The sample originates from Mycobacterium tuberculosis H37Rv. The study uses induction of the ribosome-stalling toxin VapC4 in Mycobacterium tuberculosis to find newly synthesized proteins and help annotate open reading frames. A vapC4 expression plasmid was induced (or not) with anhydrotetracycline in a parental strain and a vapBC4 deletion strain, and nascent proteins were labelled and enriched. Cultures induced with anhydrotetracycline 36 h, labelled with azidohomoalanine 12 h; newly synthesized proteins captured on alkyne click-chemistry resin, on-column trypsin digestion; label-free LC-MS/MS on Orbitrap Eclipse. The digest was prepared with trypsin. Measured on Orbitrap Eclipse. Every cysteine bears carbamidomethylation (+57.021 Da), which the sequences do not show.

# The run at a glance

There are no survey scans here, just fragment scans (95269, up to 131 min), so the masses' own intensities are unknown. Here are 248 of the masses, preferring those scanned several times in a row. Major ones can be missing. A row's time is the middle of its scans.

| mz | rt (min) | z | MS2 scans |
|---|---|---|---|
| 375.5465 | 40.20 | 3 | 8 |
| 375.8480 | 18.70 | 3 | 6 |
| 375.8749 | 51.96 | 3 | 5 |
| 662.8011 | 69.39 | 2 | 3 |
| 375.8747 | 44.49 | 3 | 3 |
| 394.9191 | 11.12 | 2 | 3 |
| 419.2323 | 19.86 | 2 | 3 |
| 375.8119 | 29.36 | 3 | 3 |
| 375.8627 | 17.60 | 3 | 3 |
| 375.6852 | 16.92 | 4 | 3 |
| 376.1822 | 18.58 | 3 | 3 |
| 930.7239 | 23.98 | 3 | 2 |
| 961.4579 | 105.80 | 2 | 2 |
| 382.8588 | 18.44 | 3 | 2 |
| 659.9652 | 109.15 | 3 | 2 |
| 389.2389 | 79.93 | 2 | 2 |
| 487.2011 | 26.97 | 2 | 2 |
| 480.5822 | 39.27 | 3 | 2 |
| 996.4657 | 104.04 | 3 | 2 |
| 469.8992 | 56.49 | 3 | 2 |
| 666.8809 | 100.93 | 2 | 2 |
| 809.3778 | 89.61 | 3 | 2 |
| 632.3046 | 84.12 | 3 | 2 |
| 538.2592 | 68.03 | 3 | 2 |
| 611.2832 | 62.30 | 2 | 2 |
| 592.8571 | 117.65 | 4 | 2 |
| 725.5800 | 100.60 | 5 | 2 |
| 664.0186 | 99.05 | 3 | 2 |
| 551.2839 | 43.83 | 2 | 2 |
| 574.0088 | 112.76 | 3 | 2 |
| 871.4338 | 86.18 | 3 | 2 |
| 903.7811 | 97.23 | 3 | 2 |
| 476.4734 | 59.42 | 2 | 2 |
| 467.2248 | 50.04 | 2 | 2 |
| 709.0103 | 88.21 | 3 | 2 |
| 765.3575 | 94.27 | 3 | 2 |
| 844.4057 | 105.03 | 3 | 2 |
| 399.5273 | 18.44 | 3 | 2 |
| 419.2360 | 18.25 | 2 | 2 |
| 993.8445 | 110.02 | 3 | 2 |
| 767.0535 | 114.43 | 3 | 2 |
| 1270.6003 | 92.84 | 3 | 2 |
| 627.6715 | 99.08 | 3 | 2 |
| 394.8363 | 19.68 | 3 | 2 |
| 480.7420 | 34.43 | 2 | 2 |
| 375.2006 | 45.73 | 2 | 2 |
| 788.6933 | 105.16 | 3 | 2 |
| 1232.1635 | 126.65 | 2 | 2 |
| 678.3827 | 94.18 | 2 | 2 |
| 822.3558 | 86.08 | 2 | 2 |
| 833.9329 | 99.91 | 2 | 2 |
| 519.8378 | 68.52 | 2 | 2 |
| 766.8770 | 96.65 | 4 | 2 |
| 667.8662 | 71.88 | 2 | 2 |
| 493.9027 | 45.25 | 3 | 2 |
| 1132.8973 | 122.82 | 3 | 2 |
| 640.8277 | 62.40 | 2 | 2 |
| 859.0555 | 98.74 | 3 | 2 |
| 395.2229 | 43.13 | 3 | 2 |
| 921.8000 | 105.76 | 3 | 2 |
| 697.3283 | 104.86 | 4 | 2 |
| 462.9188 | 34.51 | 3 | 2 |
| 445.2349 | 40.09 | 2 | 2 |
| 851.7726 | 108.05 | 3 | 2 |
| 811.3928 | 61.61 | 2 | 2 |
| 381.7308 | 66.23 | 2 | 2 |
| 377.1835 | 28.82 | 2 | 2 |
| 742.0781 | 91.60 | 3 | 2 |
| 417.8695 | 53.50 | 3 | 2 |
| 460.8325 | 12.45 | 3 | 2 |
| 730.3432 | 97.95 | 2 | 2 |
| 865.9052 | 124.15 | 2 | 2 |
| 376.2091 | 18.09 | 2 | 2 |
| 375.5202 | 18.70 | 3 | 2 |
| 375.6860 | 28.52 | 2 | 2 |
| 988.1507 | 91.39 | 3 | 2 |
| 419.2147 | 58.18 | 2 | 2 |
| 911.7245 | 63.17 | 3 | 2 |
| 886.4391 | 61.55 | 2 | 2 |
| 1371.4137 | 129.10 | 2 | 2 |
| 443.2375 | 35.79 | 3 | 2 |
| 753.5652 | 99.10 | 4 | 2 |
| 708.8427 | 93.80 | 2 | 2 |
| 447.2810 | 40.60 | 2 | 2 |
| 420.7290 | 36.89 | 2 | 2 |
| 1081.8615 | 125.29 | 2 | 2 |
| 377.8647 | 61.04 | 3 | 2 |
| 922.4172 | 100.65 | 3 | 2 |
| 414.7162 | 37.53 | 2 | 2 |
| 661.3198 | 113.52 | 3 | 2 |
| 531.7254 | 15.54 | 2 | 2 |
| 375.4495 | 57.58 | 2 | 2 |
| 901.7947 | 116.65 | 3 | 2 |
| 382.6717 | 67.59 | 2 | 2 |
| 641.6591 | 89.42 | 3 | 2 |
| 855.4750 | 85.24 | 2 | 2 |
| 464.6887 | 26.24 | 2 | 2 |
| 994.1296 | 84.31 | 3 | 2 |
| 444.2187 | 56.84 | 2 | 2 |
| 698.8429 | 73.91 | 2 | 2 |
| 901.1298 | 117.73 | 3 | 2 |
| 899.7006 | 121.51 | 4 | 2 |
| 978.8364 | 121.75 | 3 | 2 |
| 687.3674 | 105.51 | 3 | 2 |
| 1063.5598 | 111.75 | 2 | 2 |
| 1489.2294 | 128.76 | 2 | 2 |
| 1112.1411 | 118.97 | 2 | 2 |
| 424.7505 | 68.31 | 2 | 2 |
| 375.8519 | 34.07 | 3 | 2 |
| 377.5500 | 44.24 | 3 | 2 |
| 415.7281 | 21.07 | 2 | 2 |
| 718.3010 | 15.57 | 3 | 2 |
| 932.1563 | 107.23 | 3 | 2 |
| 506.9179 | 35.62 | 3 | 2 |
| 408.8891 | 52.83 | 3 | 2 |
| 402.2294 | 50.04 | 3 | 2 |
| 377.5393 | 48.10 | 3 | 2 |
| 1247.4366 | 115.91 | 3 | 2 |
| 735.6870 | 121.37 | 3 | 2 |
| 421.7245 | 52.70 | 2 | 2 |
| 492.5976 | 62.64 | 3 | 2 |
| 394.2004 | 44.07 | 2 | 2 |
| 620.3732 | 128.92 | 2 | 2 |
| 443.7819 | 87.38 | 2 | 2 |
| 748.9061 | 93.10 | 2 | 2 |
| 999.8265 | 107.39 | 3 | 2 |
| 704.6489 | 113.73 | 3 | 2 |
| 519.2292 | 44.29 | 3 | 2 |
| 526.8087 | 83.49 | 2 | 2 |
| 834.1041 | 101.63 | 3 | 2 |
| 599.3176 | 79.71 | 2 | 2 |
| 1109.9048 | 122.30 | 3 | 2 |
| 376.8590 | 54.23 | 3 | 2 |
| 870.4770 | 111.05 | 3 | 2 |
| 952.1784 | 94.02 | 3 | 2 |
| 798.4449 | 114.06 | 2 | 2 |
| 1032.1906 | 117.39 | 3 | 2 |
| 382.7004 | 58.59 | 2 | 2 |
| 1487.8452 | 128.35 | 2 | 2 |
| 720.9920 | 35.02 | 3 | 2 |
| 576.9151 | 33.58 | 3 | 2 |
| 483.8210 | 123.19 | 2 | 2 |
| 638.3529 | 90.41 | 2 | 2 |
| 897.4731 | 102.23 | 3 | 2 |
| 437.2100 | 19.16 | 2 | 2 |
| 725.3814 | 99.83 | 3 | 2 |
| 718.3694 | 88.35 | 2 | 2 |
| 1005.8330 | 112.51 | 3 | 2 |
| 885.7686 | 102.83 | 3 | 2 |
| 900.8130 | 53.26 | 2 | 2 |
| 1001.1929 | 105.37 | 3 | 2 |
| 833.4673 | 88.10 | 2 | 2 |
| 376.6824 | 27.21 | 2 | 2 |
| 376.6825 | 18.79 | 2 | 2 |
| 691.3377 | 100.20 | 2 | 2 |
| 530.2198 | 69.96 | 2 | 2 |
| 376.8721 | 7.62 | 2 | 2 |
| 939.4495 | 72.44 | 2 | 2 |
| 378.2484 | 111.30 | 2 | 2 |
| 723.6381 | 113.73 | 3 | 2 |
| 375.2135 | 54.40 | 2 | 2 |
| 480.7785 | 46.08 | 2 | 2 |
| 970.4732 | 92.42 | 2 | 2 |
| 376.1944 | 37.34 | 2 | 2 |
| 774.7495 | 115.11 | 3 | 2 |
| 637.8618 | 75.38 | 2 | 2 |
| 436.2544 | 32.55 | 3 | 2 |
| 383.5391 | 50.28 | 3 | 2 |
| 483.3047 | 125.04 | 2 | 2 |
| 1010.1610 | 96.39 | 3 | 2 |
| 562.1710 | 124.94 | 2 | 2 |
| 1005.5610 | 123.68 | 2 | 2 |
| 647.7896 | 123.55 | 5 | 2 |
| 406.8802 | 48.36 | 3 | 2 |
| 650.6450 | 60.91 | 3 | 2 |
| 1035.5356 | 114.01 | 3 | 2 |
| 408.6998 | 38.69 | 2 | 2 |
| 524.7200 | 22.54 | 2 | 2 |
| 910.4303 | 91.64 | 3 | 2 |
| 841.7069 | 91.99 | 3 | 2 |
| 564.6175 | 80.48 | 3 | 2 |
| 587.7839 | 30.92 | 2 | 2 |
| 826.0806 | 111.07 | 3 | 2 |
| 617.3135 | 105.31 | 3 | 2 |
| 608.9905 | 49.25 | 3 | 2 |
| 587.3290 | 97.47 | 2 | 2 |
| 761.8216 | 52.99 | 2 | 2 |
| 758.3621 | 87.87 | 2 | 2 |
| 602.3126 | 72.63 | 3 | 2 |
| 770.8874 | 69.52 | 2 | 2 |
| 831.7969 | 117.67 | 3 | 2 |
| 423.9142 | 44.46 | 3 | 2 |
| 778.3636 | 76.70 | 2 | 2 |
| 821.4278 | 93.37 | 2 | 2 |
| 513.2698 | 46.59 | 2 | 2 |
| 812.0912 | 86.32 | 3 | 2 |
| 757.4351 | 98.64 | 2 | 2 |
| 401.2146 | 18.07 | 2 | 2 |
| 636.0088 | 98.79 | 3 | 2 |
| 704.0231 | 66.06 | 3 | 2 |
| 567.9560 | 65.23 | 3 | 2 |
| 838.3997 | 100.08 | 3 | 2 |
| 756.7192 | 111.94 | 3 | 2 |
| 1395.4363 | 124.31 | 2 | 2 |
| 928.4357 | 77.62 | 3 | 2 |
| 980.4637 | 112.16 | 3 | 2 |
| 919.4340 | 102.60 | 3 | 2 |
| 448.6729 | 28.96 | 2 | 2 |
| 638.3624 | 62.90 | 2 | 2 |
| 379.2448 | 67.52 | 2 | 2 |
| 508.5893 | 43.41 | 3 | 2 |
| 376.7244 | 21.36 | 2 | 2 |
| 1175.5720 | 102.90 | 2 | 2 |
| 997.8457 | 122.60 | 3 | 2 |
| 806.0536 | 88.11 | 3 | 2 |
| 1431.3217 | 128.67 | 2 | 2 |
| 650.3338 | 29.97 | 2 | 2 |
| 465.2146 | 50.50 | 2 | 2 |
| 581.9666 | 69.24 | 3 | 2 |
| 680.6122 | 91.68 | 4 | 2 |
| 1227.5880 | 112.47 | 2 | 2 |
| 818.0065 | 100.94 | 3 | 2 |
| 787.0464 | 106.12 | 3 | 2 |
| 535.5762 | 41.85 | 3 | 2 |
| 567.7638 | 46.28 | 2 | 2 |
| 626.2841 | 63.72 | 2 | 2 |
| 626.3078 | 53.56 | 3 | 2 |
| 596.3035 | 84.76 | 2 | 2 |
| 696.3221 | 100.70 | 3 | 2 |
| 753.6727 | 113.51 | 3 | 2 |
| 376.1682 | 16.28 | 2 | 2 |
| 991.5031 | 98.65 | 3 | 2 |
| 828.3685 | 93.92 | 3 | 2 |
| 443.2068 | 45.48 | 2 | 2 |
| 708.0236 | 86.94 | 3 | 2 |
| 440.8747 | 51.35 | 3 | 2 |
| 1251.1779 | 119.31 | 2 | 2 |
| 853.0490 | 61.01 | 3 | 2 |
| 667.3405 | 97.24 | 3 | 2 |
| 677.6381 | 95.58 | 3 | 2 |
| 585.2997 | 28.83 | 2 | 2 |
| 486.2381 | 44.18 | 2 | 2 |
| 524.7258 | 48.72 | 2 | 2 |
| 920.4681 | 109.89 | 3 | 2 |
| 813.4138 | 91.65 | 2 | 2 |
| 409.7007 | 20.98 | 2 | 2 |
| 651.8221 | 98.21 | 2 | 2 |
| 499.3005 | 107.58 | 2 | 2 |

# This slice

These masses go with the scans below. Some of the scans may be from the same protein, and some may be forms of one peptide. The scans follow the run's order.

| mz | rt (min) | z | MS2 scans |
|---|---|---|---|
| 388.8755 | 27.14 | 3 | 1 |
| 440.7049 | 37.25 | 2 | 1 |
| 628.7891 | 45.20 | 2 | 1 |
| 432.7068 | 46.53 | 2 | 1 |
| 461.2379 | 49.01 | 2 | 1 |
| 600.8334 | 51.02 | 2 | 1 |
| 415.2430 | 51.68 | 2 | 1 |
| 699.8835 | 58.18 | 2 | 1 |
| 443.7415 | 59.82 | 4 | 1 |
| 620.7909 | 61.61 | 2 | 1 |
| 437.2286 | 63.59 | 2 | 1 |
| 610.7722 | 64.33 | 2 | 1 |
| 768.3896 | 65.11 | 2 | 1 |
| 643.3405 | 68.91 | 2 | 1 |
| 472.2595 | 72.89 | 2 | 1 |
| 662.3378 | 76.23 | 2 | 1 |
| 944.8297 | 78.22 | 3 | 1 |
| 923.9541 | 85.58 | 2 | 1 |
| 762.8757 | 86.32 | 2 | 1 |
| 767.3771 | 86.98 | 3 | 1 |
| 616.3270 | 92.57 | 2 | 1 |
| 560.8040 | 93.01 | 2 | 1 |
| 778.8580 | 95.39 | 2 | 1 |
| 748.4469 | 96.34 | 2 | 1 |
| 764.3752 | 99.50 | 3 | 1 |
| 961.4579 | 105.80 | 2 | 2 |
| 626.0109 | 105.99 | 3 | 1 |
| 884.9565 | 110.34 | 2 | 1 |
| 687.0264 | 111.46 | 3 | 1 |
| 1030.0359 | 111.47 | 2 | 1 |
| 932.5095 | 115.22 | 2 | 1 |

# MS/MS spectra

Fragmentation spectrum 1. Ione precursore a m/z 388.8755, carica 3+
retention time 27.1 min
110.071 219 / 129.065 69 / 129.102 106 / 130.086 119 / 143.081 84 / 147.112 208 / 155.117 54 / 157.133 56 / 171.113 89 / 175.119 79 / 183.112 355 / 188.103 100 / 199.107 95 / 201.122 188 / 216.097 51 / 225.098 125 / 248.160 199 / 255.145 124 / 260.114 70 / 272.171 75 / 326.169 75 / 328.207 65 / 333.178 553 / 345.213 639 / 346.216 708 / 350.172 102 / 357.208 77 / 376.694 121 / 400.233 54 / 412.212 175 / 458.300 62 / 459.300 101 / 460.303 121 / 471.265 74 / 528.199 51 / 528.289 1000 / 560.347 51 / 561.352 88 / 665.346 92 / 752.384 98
Sequence: EVLASHGAQPR
P(correct): 0.99
Labelled peaks: 528.29 = y5, 333.18 = y6(2+), 110.07 = imm(H), 201.12 = a2, 412.21 = y8(2+), 225.10 = int SH, 255.15 = y2-NH3, 376.69 = y7(2+), 752.38 = y7, 665.35 = y6, 175.12 = y1, 272.17 = y2, 471.27 = y4, 129.07 = int GA, 400.23 = y3

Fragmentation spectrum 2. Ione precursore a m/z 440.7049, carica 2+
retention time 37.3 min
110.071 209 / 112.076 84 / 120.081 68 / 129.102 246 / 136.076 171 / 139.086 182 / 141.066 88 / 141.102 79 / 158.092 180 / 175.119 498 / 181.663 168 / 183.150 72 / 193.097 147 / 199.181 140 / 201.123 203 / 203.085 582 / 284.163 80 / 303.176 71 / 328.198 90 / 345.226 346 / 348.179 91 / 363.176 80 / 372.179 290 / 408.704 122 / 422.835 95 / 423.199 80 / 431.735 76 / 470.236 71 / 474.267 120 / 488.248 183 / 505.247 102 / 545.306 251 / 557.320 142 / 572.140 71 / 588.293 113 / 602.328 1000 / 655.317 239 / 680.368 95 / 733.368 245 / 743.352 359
Sequence: M(+15.99)MGAEGLR
P(correct): 0.95
Labelled peaks: 602.33 = y6, 175.12 = y1, 345.23 = y3, 545.31 = y5, 733.37 = y7, 158.09 = y1-NH3, 408.70 = prec-CH4SO(2+), 474.27 = y4, 328.20 = y3-NH3

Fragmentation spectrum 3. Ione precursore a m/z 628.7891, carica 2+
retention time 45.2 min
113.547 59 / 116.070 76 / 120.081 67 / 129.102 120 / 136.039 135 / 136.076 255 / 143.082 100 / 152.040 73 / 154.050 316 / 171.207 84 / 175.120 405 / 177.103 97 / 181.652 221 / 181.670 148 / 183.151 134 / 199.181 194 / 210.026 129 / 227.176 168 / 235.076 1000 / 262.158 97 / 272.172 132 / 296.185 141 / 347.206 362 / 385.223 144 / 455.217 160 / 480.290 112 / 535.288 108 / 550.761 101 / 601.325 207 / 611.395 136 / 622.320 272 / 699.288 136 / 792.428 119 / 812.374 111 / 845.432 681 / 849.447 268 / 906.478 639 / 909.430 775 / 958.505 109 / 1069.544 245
Sequence: SM(+15.99)IPLGSCTM(+15.99)K
P(correct): 0.90
Labelled peaks: 235.08 = b2, 909.43 = y8, 845.43 = y8-CH4SO, 455.22 = y8(2+), 699.29 = y6, 129.10 = y1-H2O, 812.37 = y7

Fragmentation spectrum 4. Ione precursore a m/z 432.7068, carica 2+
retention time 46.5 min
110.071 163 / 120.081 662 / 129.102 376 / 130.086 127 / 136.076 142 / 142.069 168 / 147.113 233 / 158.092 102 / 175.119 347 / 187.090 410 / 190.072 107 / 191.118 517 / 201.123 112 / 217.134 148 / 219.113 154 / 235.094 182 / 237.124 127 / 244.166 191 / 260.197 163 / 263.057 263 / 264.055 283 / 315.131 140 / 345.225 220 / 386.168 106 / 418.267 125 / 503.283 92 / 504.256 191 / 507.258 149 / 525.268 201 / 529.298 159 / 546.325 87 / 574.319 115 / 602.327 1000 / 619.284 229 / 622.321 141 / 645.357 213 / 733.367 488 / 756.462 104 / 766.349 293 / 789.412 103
Relative to scan 2, the neutral mass is about 16.00 Da lighter. Shared peaks include scan 2's y1, y3, y6 and y7.
Sequence: MMGAEGLR
P(correct): 0.99
Labelled peaks: 602.33 = y6, 733.37 = y7, 175.12 = y1, 345.23 = y3, 235.09 = a2, 315.13 = int GAEG, 158.09 = y1-NH3

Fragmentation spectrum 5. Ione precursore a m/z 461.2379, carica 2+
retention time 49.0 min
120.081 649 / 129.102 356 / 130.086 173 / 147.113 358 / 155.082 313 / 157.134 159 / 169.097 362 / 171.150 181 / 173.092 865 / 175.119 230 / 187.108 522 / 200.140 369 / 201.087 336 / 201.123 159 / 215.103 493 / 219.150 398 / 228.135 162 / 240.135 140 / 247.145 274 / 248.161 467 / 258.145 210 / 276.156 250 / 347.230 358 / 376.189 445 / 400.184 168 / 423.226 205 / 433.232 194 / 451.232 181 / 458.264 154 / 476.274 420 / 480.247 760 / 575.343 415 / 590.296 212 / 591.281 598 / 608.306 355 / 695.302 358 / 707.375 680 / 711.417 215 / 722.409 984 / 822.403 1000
Sequence: VDVQGFEK
P(correct): 0.99
Labelled peaks: 822.40 = y7, 480.25 = y4, 707.38 = y6, 120.08 = imm(F), 591.28 = y5-NH3, 187.11 = a2, 215.10 = b2, 200.14 = int VQ-CO, 147.11 = y1, 129.10 = y1-H2O, 608.31 = y5, 276.16 = y2, 590.30 = y5-H2O, 258.15 = y2-H2O, 423.23 = y3, 130.09 = y1-NH3, 400.18 = int DVQG, 228.14 = int VQ

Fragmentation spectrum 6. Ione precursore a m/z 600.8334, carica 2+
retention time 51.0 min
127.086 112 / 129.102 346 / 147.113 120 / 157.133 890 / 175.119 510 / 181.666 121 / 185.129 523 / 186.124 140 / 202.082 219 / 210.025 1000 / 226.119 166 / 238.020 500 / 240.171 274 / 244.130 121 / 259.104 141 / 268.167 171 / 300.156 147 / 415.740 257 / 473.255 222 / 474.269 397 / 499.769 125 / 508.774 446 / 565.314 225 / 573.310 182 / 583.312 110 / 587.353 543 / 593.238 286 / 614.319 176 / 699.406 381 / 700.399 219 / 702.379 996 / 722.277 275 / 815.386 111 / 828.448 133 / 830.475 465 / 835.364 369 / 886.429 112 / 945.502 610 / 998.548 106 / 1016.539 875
Sequence: ALADKDIALDR
P(correct): 0.99
Labelled peaks: 702.38 = y6, 157.13 = a2, 1016.54 = y9, 945.50 = y8, 587.35 = y5, 185.13 = b2, 175.12 = y1, 830.48 = y7, 508.77 = y9(2+), 474.27 = y4, 415.74 = y7(2+), 565.31 = y10(2+), 473.26 = y8(2+), 614.32 = b6, 300.16 = int LAD, 499.77 = y9-H2O(2+), 244.13 = int DK

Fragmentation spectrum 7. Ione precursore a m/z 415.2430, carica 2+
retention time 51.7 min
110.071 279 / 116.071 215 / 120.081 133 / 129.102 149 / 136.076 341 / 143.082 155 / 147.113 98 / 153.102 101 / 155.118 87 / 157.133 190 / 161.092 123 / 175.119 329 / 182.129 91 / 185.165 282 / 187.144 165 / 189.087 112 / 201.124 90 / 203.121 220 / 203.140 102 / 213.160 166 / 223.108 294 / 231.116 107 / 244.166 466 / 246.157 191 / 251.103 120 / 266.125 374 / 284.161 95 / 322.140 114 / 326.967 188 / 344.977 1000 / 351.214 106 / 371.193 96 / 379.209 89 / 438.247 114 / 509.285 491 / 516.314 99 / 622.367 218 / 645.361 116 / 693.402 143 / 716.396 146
Sequence: LAEIEVR
P(correct): 0.80
Labelled peaks: 175.12 = y1, 157.13 = a2, 716.40 = y6, 645.36 = y5, 516.31 = y4
Likely interfering peptide: STLSYAIAGHPK, charge 3, m/z 415.56; its peaks: 147.11 = y1, 189.09 = b2, 244.17 = y2, 438.25 = y4, 509.29 = y5, 622.37 = y6, 693.40 = y7

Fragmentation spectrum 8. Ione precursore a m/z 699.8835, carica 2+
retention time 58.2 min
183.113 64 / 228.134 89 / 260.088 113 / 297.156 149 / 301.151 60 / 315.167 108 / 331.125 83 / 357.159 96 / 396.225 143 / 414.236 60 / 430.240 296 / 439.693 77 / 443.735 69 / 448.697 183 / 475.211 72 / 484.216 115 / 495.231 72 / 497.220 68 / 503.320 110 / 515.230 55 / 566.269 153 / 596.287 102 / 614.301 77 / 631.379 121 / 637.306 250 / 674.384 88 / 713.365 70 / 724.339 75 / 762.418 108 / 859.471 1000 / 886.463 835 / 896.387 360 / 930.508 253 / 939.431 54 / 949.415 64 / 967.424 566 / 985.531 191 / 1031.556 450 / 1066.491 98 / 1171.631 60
Sequence: LNSVVPDGAGTVAAK
P(correct): 0.90
Labelled peaks: 886.46 = y10, 985.53 = y11, 297.16 = b3-H2O, 396.23 = b4-H2O, 315.17 = b3, 228.13 = b2, 674.38 = y8, 443.74 = y10(2+), 301.15 = int NSV, 1171.63 = y13, 414.24 = b4
Likely interfering peptide: GAHTGAAASGDAVTAPMQGTVVK, charge 3, m/z 699.68; its peaks: 495.23 = b6, 503.32 = y5, 566.27 = b7, 631.38 = y6, 637.31 = b8, 724.34 = b9, 762.42 = y7, 859.47 = y8, 896.39 = b11, 930.51 = y9, 967.42 = b12, 1031.56 = y10, 1066.49 = b13

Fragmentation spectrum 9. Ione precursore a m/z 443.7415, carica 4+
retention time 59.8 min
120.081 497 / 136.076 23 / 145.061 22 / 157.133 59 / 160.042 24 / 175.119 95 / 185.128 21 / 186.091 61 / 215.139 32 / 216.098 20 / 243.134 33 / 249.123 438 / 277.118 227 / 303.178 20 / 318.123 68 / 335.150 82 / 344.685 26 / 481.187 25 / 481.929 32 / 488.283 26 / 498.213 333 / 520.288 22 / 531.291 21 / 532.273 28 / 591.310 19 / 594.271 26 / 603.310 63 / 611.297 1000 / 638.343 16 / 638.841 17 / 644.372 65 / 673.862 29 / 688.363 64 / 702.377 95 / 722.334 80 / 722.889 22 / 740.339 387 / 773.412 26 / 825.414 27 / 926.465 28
Sequence: SGALPALVHTHPSETVR
P(correct): 0.90
Labelled peaks: 175.12 = y1, 688.36 = y6, 481.93 = y13(3+), 673.86 = y12(2+), 532.27 = y9(2+), 926.47 = y8, 825.41 = y7, 344.69 = y6(2+), 145.06 = b2, 216.10 = b3, 591.31 = y5, 638.84 = y11(2+) isotope, 638.34 = y11(2+)

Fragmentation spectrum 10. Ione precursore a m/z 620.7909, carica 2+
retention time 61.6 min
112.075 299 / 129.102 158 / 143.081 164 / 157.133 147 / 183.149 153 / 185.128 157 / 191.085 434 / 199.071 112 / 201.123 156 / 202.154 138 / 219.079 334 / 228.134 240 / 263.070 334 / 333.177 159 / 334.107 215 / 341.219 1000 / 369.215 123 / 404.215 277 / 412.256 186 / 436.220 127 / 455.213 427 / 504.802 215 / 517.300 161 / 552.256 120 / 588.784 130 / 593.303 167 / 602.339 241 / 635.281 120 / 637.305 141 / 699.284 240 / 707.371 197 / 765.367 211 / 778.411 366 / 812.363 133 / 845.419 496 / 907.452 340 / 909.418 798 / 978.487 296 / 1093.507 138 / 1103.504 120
Compared with scan 3, the neutral mass is about 16.00 Da lighter. Shared peaks include that scan's y6, y7, y8 and y8(2+). Shifted by that mass: that scan's b2 to 219.08.
Sequence: SMIPLGSCTM(+15.99)K
P(correct): 0.90
Labelled peaks: 909.42 = y8, 845.42 = y8-CH4SO, 191.09 = a2, 455.21 = y8(2+), 219.08 = b2, 699.28 = y6, 129.10 = y1-H2O, 812.36 = y7, 635.28 = y6-CH4SO

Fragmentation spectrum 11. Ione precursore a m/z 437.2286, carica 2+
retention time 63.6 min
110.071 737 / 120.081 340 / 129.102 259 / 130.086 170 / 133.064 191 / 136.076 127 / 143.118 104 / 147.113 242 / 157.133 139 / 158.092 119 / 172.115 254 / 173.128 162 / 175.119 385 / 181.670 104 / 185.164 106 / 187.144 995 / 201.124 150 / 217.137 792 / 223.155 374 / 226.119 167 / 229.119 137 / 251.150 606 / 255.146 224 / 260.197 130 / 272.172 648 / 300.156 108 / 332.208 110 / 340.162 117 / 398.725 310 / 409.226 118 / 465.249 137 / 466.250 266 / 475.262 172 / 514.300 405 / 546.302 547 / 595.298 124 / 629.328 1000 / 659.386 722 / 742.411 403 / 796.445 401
Sequence: MLDLEPR
P(correct): 0.99
Labelled peaks: 629.33 = y5, 217.14 = a2, 272.17 = y2, 514.30 = y4, 742.41 = y6, 175.12 = y1, 255.15 = y2-NH3, 158.09 = y1-NH3

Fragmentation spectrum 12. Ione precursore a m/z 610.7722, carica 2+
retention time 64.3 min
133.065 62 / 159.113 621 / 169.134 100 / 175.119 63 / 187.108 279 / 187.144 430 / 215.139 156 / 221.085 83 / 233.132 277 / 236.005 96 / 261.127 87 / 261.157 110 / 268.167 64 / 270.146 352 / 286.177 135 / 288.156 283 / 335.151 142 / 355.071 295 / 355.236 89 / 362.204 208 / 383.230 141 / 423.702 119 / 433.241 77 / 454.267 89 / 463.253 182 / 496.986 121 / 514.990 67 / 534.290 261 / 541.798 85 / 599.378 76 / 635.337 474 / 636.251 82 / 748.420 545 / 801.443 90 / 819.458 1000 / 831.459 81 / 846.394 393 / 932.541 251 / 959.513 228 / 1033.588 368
Sequence: ASTDPLWDCR
P(correct): 0.90
Labelled peaks: 846.39 = y6, 335.15 = y2, 423.70 = y6(2+), 175.12 = y1
Likely interfering peptide: SVTIALTATTGGK, charge 2, m/z 610.35; its peaks: 187.11 = b2, 261.16 = y3, 288.16 = b3, 362.20 = y4, 463.25 = y5, 534.29 = y6, 635.34 = y7, 748.42 = y8, 819.46 = y9, 932.54 = y10, 1033.59 = y11

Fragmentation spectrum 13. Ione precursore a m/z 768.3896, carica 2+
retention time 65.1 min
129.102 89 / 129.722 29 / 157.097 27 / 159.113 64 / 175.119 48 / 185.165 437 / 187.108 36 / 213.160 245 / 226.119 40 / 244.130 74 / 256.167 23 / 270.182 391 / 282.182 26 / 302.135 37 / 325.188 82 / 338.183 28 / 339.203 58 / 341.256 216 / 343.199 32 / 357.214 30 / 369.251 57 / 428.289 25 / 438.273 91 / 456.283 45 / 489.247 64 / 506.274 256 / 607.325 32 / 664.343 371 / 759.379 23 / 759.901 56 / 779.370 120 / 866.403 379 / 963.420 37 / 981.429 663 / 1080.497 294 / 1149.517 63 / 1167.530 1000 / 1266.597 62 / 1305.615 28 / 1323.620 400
Sequence: LVGVSVDSDGTPAYR
P(correct): 0.99
Labelled peaks: 1167.53 = y11, 981.43 = y9, 185.17 = a2, 1323.62 = y13, 270.18 = b3, 866.40 = y8, 664.34 = y6, 1080.50 = y10, 506.27 = y4, 213.16 = b2, 341.26 = a4, 779.37 = y7, 438.27 = b5-H2O, 129.10 = int VG-CO, 244.13 = int GVS, 489.25 = y4-NH3, 159.11 = int VS-CO, 1149.52 = y11-H2O, 1266.60 = y12, 369.25 = b4, 175.12 = y1, 456.28 = b5, 226.12 = int GVS-H2O, 963.42 = y9-H2O, 302.14 = int SVD, 187.11 = int VS, 607.33 = y5, 343.20 = int VGVS, 338.18 = y2, 1305.62 = y13-H2O, 157.10 = int VG, 428.29 = a5, 256.17 = int VGV, 759.38 = prec-H2O(2+)

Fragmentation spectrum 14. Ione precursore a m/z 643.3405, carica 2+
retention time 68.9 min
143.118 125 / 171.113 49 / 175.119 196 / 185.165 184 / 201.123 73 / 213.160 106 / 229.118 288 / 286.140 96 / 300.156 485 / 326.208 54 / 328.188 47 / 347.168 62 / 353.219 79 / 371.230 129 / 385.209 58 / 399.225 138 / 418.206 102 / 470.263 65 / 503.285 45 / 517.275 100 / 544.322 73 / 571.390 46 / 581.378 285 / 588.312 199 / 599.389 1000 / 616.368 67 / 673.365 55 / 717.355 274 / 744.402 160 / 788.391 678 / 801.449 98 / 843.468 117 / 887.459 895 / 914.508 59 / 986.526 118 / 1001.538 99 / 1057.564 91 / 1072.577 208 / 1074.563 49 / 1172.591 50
Sequence: LDAVVAEAVAGDR
P(correct): 0.99
Labelled peaks: 887.46 = y9, 788.39 = y8, 300.16 = b3, 229.12 = b2, 717.36 = y7, 588.31 = y6, 175.12 = y1, 399.23 = b4, 143.12 = int AV-CO, 986.53 = y10, 418.21 = y4, 517.28 = y5, 286.14 = int DAV, 1057.56 = y11, 201.12 = a2, 347.17 = y3, 385.21 = int DAVV, 1172.59 = y12, 171.11 = int AV
Likely interfering peptide: VIASAVAEGLQAR, charge 2, m/z 642.87; its peaks: 213.16 = b2, 371.23 = b4, 544.32 = y5, 673.37 = y6, 744.40 = y7, 843.47 = y8, 914.51 = y9, 1001.54 = y10, 1072.58 = y11

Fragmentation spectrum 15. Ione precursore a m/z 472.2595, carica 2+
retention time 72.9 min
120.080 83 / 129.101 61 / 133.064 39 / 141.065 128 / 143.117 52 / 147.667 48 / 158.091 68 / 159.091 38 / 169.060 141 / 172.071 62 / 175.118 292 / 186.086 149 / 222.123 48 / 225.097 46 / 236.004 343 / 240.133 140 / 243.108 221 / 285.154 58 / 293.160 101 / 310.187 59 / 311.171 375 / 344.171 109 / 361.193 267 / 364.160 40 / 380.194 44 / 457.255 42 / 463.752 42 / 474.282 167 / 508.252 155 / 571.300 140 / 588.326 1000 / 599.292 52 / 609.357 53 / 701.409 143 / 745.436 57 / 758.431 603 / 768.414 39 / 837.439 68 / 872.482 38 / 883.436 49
Sequence: ANGINLWR
P(correct): 0.99
Labelled peaks: 588.33 = y4, 758.43 = y6, 175.12 = y1, 361.19 = y2, 243.11 = b3, 474.28 = y3, 186.09 = b2, 701.41 = y5, 169.06 = b2-NH3, 571.30 = y4-NH3, 344.17 = y2-NH3, 158.09 = a2, 172.07 = int NG, 285.15 = int NGI, 225.10 = b3-H2O, 457.26 = y3-NH3, 463.75 = prec-NH3(2+), 159.09 = imm(W), 872.48 = y7

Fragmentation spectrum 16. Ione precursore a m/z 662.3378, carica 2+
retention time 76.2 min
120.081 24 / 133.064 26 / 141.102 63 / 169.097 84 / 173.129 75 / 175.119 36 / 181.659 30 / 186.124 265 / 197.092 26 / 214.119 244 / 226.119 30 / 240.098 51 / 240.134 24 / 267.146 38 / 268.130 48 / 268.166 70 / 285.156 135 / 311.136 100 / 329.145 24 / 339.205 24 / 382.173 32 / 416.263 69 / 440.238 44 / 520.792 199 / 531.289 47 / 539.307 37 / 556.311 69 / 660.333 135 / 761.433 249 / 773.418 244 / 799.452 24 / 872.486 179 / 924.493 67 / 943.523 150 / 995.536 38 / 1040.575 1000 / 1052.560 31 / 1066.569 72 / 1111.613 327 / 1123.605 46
Sequence: EQAAYPLGTAFR
P(correct): 0.90
Labelled peaks: 761.43 = y7, 311.14 = b3-H2O, 1066.57 = y10, 924.49 = y8, 240.10 = b2-H2O, 995.54 = y9, 175.12 = y1, 382.17 = b4-H2O, 329.15 = b3, 120.08 = imm(F)

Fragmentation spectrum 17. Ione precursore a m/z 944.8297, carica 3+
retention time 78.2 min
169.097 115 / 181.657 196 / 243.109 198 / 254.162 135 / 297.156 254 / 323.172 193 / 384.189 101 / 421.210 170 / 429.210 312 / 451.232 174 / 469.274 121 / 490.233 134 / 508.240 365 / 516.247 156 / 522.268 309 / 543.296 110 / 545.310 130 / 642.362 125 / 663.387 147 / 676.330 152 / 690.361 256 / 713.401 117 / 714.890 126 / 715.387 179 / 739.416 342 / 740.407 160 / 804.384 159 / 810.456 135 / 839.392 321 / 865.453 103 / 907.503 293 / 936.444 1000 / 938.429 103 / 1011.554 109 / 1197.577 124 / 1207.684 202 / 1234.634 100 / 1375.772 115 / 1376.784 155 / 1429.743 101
Sequence: ILNQPPPPPGPVPAPGPAQAPPPESPAQGG
P(correct): 0.90
Labelled peaks: 936.44 = y10, 508.24 = int PPPES, 839.39 = y9, 429.21 = y5, 522.27 = int PGPAQA, 297.16 = int PAQ, 1207.68 = b12, 243.11 = y3-H2O, 323.17 = int QPP, 451.23 = int PGPAQ, 421.21 = int PPPE, 516.25 = y6, 1376.78 = b14 isotope, 663.39 = b6, 545.31 = int PPPGPV, 469.27 = b4, 1375.77 = b14, 543.30 = int PPPPPG, 1011.55 = b10, 384.19 = int SPAQ

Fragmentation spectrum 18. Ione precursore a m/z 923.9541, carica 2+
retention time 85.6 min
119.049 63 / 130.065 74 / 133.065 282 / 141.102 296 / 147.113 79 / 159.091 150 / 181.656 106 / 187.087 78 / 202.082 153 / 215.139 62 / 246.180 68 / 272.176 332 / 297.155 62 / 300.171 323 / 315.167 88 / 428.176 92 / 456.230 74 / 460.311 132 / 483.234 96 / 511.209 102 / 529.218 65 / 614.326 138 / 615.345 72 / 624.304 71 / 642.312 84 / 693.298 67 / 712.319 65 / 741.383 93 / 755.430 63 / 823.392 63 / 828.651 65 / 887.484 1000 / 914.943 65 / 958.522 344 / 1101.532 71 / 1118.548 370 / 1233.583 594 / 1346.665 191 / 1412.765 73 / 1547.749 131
Sequence: LWSNLDCAPSNETLVK
P(correct): 0.99
Labelled peaks: 887.48 = y8, 1233.58 = y11, 1118.55 = y10, 958.52 = y9, 272.18 = a2, 300.17 = b2, 1346.67 = y12, 202.08 = int SN, 159.09 = imm(W), 614.33 = b5, 460.31 = y4, 1547.75 = y14, 483.23 = b4-H2O, 428.18 = int PSNE, 315.17 = int SNL, 642.31 = int PSNETL, 147.11 = y1, 1101.53 = y10-NH3, 246.18 = y2, 914.94 = prec-H2O(2+), 297.16 = int SNL-H2O, 215.14 = int TL

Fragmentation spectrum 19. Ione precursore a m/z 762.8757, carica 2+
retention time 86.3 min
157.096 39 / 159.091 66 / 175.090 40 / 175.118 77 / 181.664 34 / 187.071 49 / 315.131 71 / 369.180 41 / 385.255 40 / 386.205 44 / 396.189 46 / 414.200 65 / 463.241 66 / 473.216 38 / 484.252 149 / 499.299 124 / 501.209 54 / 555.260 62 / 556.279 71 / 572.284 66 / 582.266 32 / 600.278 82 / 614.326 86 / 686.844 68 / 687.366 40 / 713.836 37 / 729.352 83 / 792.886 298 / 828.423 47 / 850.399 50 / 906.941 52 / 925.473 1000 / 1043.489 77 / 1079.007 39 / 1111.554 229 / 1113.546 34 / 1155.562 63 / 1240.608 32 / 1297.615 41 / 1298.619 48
Sequence: VGAGEWPVDDNPLR
P(correct): 0.99
Labelled peaks: 925.47 = y8, 1111.55 = y9, 499.30 = y4, 614.33 = y5, 729.35 = y6, 600.28 = b6, 175.12 = y1, 556.28 = y9(2+), 315.13 = int GAGE, 463.24 = y8(2+), 572.28 = a6, 159.09 = imm(W), 414.20 = b5, 187.07 = int GE, 1298.62 = y11 isotope, 828.42 = y7, 396.19 = b5-H2O, 386.21 = a5, 1297.62 = y11, 385.26 = y3, 157.10 = b2, 582.27 = b6-H2O

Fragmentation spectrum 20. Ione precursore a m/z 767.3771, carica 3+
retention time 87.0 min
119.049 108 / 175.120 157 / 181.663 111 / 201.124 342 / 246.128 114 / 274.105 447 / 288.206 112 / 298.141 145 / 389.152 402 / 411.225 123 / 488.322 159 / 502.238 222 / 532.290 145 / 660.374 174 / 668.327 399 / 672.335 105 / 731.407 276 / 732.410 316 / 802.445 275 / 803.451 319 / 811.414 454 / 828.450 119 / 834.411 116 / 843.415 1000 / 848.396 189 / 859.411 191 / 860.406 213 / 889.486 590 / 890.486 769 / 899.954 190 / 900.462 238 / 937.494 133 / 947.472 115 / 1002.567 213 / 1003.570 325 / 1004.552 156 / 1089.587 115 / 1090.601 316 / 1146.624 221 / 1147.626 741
Sequence: DICLIPSSAHGTNAASAALAGM(+15.99)R
P(correct): 0.60
Labelled peaks: 843.42 = y18(2+), 811.41 = y18-CH4SO(2+), 389.15 = b3, 201.12 = a2, 900.46 = y19(2+) isotope, 502.24 = b4, 899.95 = y19(2+), 175.12 = y1, 834.41 = y18-H2O(2+), 672.34 = y14(2+)
Likely interfering peptide: TGDLGSLSAAGDLSIR, charge 2, m/z 766.90; its peaks: 274.11 = b3, 288.21 = y2, 488.32 = y4, 660.37 = y6, 731.41 = y7, 802.45 = y8, 889.49 = y9, 1002.57 = y10, 1146.62 = y12

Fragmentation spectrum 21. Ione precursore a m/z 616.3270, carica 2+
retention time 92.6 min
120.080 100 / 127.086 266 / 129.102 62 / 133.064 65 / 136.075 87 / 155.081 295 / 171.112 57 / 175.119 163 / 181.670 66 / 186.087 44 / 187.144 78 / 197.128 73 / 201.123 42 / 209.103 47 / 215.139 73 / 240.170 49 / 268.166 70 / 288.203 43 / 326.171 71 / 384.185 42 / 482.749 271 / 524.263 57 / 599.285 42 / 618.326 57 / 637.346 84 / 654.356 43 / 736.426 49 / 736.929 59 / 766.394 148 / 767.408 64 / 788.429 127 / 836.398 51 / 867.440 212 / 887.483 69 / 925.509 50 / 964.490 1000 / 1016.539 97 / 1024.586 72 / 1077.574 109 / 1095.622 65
Sequence: GPLPTEIYWR
P(correct): 0.99
Labelled peaks: 964.49 = y7, 155.08 = b2, 482.75 = y7(2+), 127.09 = a2, 867.44 = y6, 175.12 = y1, 766.39 = y5, 1077.57 = y8, 136.08 = imm(Y), 637.35 = y4, 268.17 = b3, 524.26 = y3, 240.17 = a3

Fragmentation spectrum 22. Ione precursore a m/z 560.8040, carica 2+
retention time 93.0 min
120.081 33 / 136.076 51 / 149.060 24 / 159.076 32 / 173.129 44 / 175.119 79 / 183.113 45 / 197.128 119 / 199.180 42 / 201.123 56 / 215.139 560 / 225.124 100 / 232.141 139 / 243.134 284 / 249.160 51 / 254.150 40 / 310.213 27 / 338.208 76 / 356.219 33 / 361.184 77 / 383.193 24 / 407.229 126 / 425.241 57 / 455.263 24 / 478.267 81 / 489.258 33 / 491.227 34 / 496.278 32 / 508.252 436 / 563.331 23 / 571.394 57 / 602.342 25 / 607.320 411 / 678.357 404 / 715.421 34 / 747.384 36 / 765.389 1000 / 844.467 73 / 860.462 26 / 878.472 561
Sequence: ELLSAVFEGR
P(correct): 0.99
Labelled peaks: 765.39 = y7, 878.47 = y8, 215.14 = a2, 508.25 = y4, 607.32 = y5, 678.36 = y6, 243.13 = b2, 232.14 = y2, 225.12 = b2-H2O, 175.12 = y1, 361.18 = y3, 338.21 = b3-H2O, 425.24 = b4-H2O, 201.12 = int LS, 183.11 = int LS-H2O, 173.13 = int LS-CO, 747.38 = y7-H2O, 491.23 = y4-NH3, 356.22 = b3, 120.08 = imm(F), 496.28 = y9(2+), 159.08 = int SA, 860.46 = y8-H2O

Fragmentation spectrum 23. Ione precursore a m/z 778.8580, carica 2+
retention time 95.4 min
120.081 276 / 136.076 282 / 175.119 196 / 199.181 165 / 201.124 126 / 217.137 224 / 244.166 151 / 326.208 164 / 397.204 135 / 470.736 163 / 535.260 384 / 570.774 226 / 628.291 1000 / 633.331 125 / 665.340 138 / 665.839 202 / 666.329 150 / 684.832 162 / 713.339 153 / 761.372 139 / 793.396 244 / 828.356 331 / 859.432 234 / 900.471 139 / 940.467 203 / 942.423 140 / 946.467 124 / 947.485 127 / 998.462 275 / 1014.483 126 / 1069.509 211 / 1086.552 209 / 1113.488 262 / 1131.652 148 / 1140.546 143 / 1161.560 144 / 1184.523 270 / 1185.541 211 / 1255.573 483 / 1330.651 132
Sequence: MLQADGIFFREDD
P(correct): 0.90
Labelled peaks: 828.36 = y6, 120.08 = imm(F), 998.46 = y8, 1184.52 = y10, 1113.49 = y9, 217.14 = a2, 713.34 = y12(2+)
Likely interfering peptide: HRLEEGAFEADLGL, charge 2, m/z 778.89; its peaks: 665.34 = b5, 793.40 = b7, 940.47 = b8, 1069.51 = b9, 1140.55 = b10, 1255.57 = b11

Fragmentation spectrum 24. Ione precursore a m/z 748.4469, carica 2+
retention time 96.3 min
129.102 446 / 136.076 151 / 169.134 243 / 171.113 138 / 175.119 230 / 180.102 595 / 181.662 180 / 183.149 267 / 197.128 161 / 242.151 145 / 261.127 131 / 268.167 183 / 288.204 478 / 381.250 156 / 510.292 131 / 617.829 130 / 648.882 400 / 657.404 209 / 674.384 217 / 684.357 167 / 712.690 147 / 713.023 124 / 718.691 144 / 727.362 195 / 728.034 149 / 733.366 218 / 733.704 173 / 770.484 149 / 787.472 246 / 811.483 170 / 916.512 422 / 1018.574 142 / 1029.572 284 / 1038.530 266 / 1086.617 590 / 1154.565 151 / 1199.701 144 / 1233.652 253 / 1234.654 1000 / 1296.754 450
Sequence: AKPLGIEIVTADLR
P(correct): 0.99
Labelled peaks: 1086.62 = y10, 288.20 = y2, 1296.75 = y12, 916.51 = y8, 648.88 = y12(2+), 787.47 = y7, 175.12 = y1, 674.38 = y6, 268.17 = int PLG, 381.25 = int PLGI, 1199.70 = y11, 510.29 = int PLGIE

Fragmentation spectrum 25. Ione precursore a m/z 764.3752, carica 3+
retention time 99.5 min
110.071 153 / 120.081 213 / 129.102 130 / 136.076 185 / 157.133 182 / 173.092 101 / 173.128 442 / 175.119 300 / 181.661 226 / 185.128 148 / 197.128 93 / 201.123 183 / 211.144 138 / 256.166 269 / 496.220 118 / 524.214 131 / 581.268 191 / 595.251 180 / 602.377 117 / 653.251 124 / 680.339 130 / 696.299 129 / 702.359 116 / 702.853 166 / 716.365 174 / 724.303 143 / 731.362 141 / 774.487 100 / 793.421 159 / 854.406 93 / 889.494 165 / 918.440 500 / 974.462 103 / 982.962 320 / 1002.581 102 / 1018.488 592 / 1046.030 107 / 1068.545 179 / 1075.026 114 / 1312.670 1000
Sequence: AAIAEGAEEHPFFQLVYNER
P(correct): 0.99
Labelled peaks: 1312.67 = y10, 1018.49 = y17(2+), 918.44 = y15(2+), 982.96 = y16(2+), 175.12 = y1, 256.17 = b3, 120.08 = imm(F), 581.27 = y4, 136.08 = imm(Y), 157.13 = int AI-CO, 1068.55 = y8, 716.37 = y11-H2O(2+), 793.42 = y6, 110.07 = imm(H), 185.13 = int AI, 680.34 = y5, 1075.03 = y18(2+), 854.41 = y13(2+)

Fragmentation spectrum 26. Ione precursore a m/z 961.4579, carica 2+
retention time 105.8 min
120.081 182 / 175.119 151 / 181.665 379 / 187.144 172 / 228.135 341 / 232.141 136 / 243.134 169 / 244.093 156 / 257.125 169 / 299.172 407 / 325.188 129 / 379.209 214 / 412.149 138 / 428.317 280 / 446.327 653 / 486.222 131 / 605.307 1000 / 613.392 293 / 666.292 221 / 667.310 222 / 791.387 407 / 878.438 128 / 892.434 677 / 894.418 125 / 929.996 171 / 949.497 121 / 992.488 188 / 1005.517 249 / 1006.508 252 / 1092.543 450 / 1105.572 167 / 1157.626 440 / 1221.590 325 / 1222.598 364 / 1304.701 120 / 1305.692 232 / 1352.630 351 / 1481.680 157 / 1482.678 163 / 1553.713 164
Sequence: LNAAAEMESITWPEFGR
P(correct): 0.99
Labelled peaks: 605.31 = y5, 892.43 = y7, 1092.54 = y9, 299.17 = b3, 791.39 = y6, 1222.60 = y10 isotope, 1352.63 = y11, 228.14 = b2, 1221.59 = y10, 1005.52 = y8, 379.21 = y3, 120.08 = imm(F), 257.13 = int NAA, 1482.68 = y12 isotope, 1481.68 = y12, 175.12 = y1, 232.14 = y2

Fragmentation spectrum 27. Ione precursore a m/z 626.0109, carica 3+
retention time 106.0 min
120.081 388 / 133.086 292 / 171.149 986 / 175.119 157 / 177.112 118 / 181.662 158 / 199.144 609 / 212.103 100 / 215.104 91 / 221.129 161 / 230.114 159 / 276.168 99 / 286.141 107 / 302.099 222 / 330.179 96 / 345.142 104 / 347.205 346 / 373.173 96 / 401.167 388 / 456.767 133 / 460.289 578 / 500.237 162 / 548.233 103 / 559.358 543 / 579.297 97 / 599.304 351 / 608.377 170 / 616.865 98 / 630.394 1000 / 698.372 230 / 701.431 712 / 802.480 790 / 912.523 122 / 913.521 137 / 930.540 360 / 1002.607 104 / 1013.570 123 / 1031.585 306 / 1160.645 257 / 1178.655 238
Sequence: VVVDADVFTQTAAVLATR
P(correct): 0.99
Labelled peaks: 630.39 = y6, 171.15 = a2, 802.48 = y8, 701.43 = y7, 199.14 = b2, 460.29 = y4, 559.36 = y5, 120.08 = imm(F), 401.17 = int VDAD, 930.54 = y9, 599.30 = b6, 347.21 = y3, 1031.59 = y10, 1160.65 = y11-H2O, 1178.66 = y11, 698.37 = b7, 302.10 = int DAD, 230.11 = int TQ, 175.12 = y1, 913.52 = y9-H2O isotope, 456.77 = y9-H2O(2+), 1013.57 = y10-H2O, 912.52 = y9-H2O, 286.14 = int VDA, 212.10 = int TQ-H2O, 276.17 = y2, 330.18 = y3-NH3, 215.10 = int VD

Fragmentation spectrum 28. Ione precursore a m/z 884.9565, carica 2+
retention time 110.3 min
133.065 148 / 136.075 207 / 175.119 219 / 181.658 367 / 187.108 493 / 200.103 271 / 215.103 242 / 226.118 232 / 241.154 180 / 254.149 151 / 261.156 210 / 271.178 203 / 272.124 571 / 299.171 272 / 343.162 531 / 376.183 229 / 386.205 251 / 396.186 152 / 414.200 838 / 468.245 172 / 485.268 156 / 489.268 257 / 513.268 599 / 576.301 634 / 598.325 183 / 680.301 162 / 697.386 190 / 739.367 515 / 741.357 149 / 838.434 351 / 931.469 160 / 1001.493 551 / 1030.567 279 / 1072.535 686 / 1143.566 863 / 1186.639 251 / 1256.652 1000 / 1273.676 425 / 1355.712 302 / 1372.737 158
Sequence: DVGAAVLAAYVYSLDNK
P(correct): 0.99
Labelled peaks: 1256.65 = y11, 1143.57 = y10, 414.20 = b5, 1072.54 = y9, 576.30 = y5, 513.27 = b6, 272.12 = b3, 1001.49 = y8, 343.16 = b4, 739.37 = y6, 187.11 = a2, 838.43 = y7, 1355.71 = y12, 1030.57 = b11, 299.17 = int VGAA, 200.10 = int GAA, 489.27 = y4, 386.21 = a5, 215.10 = b2, 376.18 = y3, 261.16 = y2, 136.08 = imm(Y), 697.39 = b8, 396.19 = b5-H2O

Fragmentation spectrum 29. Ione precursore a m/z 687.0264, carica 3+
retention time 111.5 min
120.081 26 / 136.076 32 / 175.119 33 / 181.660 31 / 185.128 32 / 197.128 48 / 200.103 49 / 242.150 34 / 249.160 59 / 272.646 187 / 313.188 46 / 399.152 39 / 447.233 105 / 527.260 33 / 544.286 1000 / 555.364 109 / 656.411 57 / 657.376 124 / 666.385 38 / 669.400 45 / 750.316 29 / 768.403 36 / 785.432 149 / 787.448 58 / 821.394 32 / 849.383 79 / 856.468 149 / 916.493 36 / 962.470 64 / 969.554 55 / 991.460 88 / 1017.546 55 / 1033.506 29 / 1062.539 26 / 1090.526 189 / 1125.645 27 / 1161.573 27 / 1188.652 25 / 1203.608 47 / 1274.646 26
Sequence: AGLPDGEFFGVIAQLPGASGR
P(correct): 0.99
Labelled peaks: 544.29 = y6, 1090.53 = b11, 272.65 = y6(2+), 785.43 = y8, 856.47 = y9, 657.38 = y7, 447.23 = y5, 991.46 = b10, 969.55 = y10, 200.10 = int AQ, 1203.61 = b12, 313.19 = int IAQ, 399.15 = int PDGE, 768.40 = y8-NH3, 242.15 = b3, 175.12 = y1, 527.26 = y6-NH3, 185.13 = int IA, 1125.65 = y12, 120.08 = imm(F), 1274.65 = b13

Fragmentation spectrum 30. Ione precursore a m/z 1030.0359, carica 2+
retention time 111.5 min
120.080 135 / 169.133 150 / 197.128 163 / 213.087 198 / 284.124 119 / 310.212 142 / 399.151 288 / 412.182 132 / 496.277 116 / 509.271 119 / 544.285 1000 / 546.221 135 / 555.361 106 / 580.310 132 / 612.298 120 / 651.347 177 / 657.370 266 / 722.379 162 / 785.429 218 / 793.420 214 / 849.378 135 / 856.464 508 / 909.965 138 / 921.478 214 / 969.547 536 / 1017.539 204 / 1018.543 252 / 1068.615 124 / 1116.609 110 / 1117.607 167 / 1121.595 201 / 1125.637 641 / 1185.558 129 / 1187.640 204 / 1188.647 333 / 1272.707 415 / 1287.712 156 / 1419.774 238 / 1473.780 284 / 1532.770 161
Same neutral mass as scan 29, in a different charge state and at about the same time. Shared peaks include scan 29's y6, y7, y8, y9, y10 and y12.
Sequence: AGLPDGEFFGVIAQLPGASGR
P(correct): 0.90
Labelled peaks: 544.29 = y6, 1125.64 = y12, 969.55 = y10, 856.46 = y9, 1272.71 = y13, 399.15 = int PDGE, 657.37 = y7, 1419.77 = y14, 785.43 = y8, 213.09 = int PD, 120.08 = imm(F), 546.22 = int PDGEF, 1068.62 = y11
Likely interfering peptide: GLGEAQLGNSSGNFLLPDAQSIQAAAAGFASK, charge 3, m/z 1030.86; its peaks: 509.27 = y5, 580.31 = y6, 651.35 = y7, 722.38 = y8, 793.42 = y9, 921.48 = y10, 1121.60 = y12, 1532.77 = y16

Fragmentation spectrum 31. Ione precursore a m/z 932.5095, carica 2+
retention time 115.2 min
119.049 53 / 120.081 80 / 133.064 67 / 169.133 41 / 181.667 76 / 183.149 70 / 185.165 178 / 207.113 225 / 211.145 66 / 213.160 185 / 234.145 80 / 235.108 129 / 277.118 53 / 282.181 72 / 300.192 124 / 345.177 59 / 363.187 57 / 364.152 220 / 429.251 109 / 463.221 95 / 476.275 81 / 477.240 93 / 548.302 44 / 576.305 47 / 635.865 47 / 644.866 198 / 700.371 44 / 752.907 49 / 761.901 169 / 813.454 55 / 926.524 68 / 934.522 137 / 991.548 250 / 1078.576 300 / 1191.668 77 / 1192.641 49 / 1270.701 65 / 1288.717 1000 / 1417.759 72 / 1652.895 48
Sequence: IVSFEPLSGPFTILESK
P(correct): 0.99
Labelled peaks: 1288.72 = y12, 1078.58 = y10, 991.55 = y9, 207.11 = int SF-CO, 364.15 = int SFE, 644.87 = y12(2+), 213.16 = b2, 185.17 = a2, 934.52 = y8, 235.11 = int SF, 300.19 = b3, 429.25 = b4-H2O, 463.22 = int VSFE, 476.28 = y4, 120.08 = imm(F), 234.15 = y2, 1191.67 = y11, 282.18 = b3-H2O, 1417.76 = y13, 183.15 = int PL-CO, 211.15 = int PL, 1270.70 = y12-H2O, 345.18 = y3-H2O, 363.19 = y3, 277.12 = int FE, 576.31 = b5, 700.37 = y13-H2O(2+)

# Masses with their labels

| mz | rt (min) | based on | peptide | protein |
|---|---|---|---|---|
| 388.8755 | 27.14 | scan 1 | EVLASHGAQPR | Rv0281 |
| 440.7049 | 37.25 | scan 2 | M(+15.99)MGAEGLR | gcvP |
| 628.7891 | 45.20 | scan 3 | SM(+15.99)IPLGSCTM(+15.99)K | gcvP |
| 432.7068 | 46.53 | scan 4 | MMGAEGLR | gcvP |
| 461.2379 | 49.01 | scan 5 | VDVQGFEK | Conserved protein (I6Y242) |
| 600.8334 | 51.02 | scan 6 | ALADKDIALDR | gcvP |
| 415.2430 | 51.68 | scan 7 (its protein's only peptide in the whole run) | LAEIEVR (uncertain) | Rv2570, if the peptide is right (rests on one peptide) |
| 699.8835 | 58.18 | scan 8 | LNSVVPDGAGTVAAK | cbs |
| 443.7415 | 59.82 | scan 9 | SGALPALVHTHPSETVR | cbs |
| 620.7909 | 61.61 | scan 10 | SMIPLGSCTM(+15.99)K | gcvP |
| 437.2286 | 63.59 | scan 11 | MLDLEPR | Probable conserved membrane protein (O53572) |
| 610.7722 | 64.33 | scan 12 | ASTDPLWDCR | Conserved protein (I6Y242) |
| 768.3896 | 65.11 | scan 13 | LVGVSVDSDGTPAYR | gcvP |
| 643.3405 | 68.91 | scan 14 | LDAVVAEAVAGDR | sigD |
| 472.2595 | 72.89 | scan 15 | ANGINLWR | gcvP |
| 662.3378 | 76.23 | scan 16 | EQAAYPLGTAFR | gcvP |
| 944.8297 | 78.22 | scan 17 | ILNQPPPPPGPVPAPGPAQAPPPESPAQGG | Probable conserved membrane protein (O53572) |
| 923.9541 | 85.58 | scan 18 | LWSNLDCAPSNETLVK | Probable conserved membrane protein (O53572) |
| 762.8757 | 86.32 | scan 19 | VGAGEWPVDDNPLR | gcvP |
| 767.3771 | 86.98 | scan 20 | DICLIPSSAHGTNAASAALAGM(+15.99)R (uncertain) | gcvP, if the peptide is right |
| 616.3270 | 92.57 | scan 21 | GPLPTEIYWR | Probable conserved membrane protein (O53572) |
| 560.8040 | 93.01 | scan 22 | ELLSAVFEGR | cbs |
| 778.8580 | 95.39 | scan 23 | MLQADGIFFREDD | Conserved protein (I6Y242) |
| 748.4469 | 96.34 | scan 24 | AKPLGIEIVTADLR | gcvP |
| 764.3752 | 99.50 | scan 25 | AAIAEGAEEHPFFQLVYNER | Rv0281 |
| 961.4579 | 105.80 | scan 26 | LNAAAEMESITWPEFGR | gcvP |
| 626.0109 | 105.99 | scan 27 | VVVDADVFTQTAAVLATR | gcvP |
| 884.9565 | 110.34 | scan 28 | DVGAAVLAAYVYSLDNK | Probable conserved membrane protein (O53572) |
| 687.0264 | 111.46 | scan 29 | AGLPDGEFFGVIAQLPGASGR | gcvP |
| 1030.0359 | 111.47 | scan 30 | AGLPDGEFFGVIAQLPGASGR | gcvP |
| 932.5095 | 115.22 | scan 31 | IVSFEPLSGPFTILESK | Conserved protein (I6Y242) |

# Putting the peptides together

- Scans 1 and 25: 2 peptides of Putative S-adenosyl-L-methionine-dependent methyltransferase Rv0281 (Rv0281, P9WFI9). These scans cover residues 136-146 and 230-249 of its 302 residues.
- Scans 2, 3, 4, 6, 10, 13, 15, 16, 19, 24, 26, 27, 29 and 30: 11 peptides of Probable glycine dehydrogenase (decarboxylating) (gcvP, P9WN53). These scans cover residues 173-225, 301-315, 405-412, 478-516, 753-760, 866-879 and 900-911 of its 941 residues. Scan 20 may belong here too.
- Scans 5, 12, 23 and 31: 4 peptides of Conserved protein (Rv2956, I6Y242). These scans cover residues 66-92, 162-169 and 231-243 of its 243 residues.
- Scans 8, 9 and 22: 3 peptides of Probable cystathionine beta-synthase Rv1077 (cbs, P9WP51). These scans cover residues 19-33, 338-354 and 390-399 of its 464 residues.
- Scans 11, 17, 18, 21 and 28: 5 peptides of Probable conserved membrane protein (Rv3587c, O53572). These scans cover residues 1-17, 150-166, 168-183 and 235-264 of its 264 residues.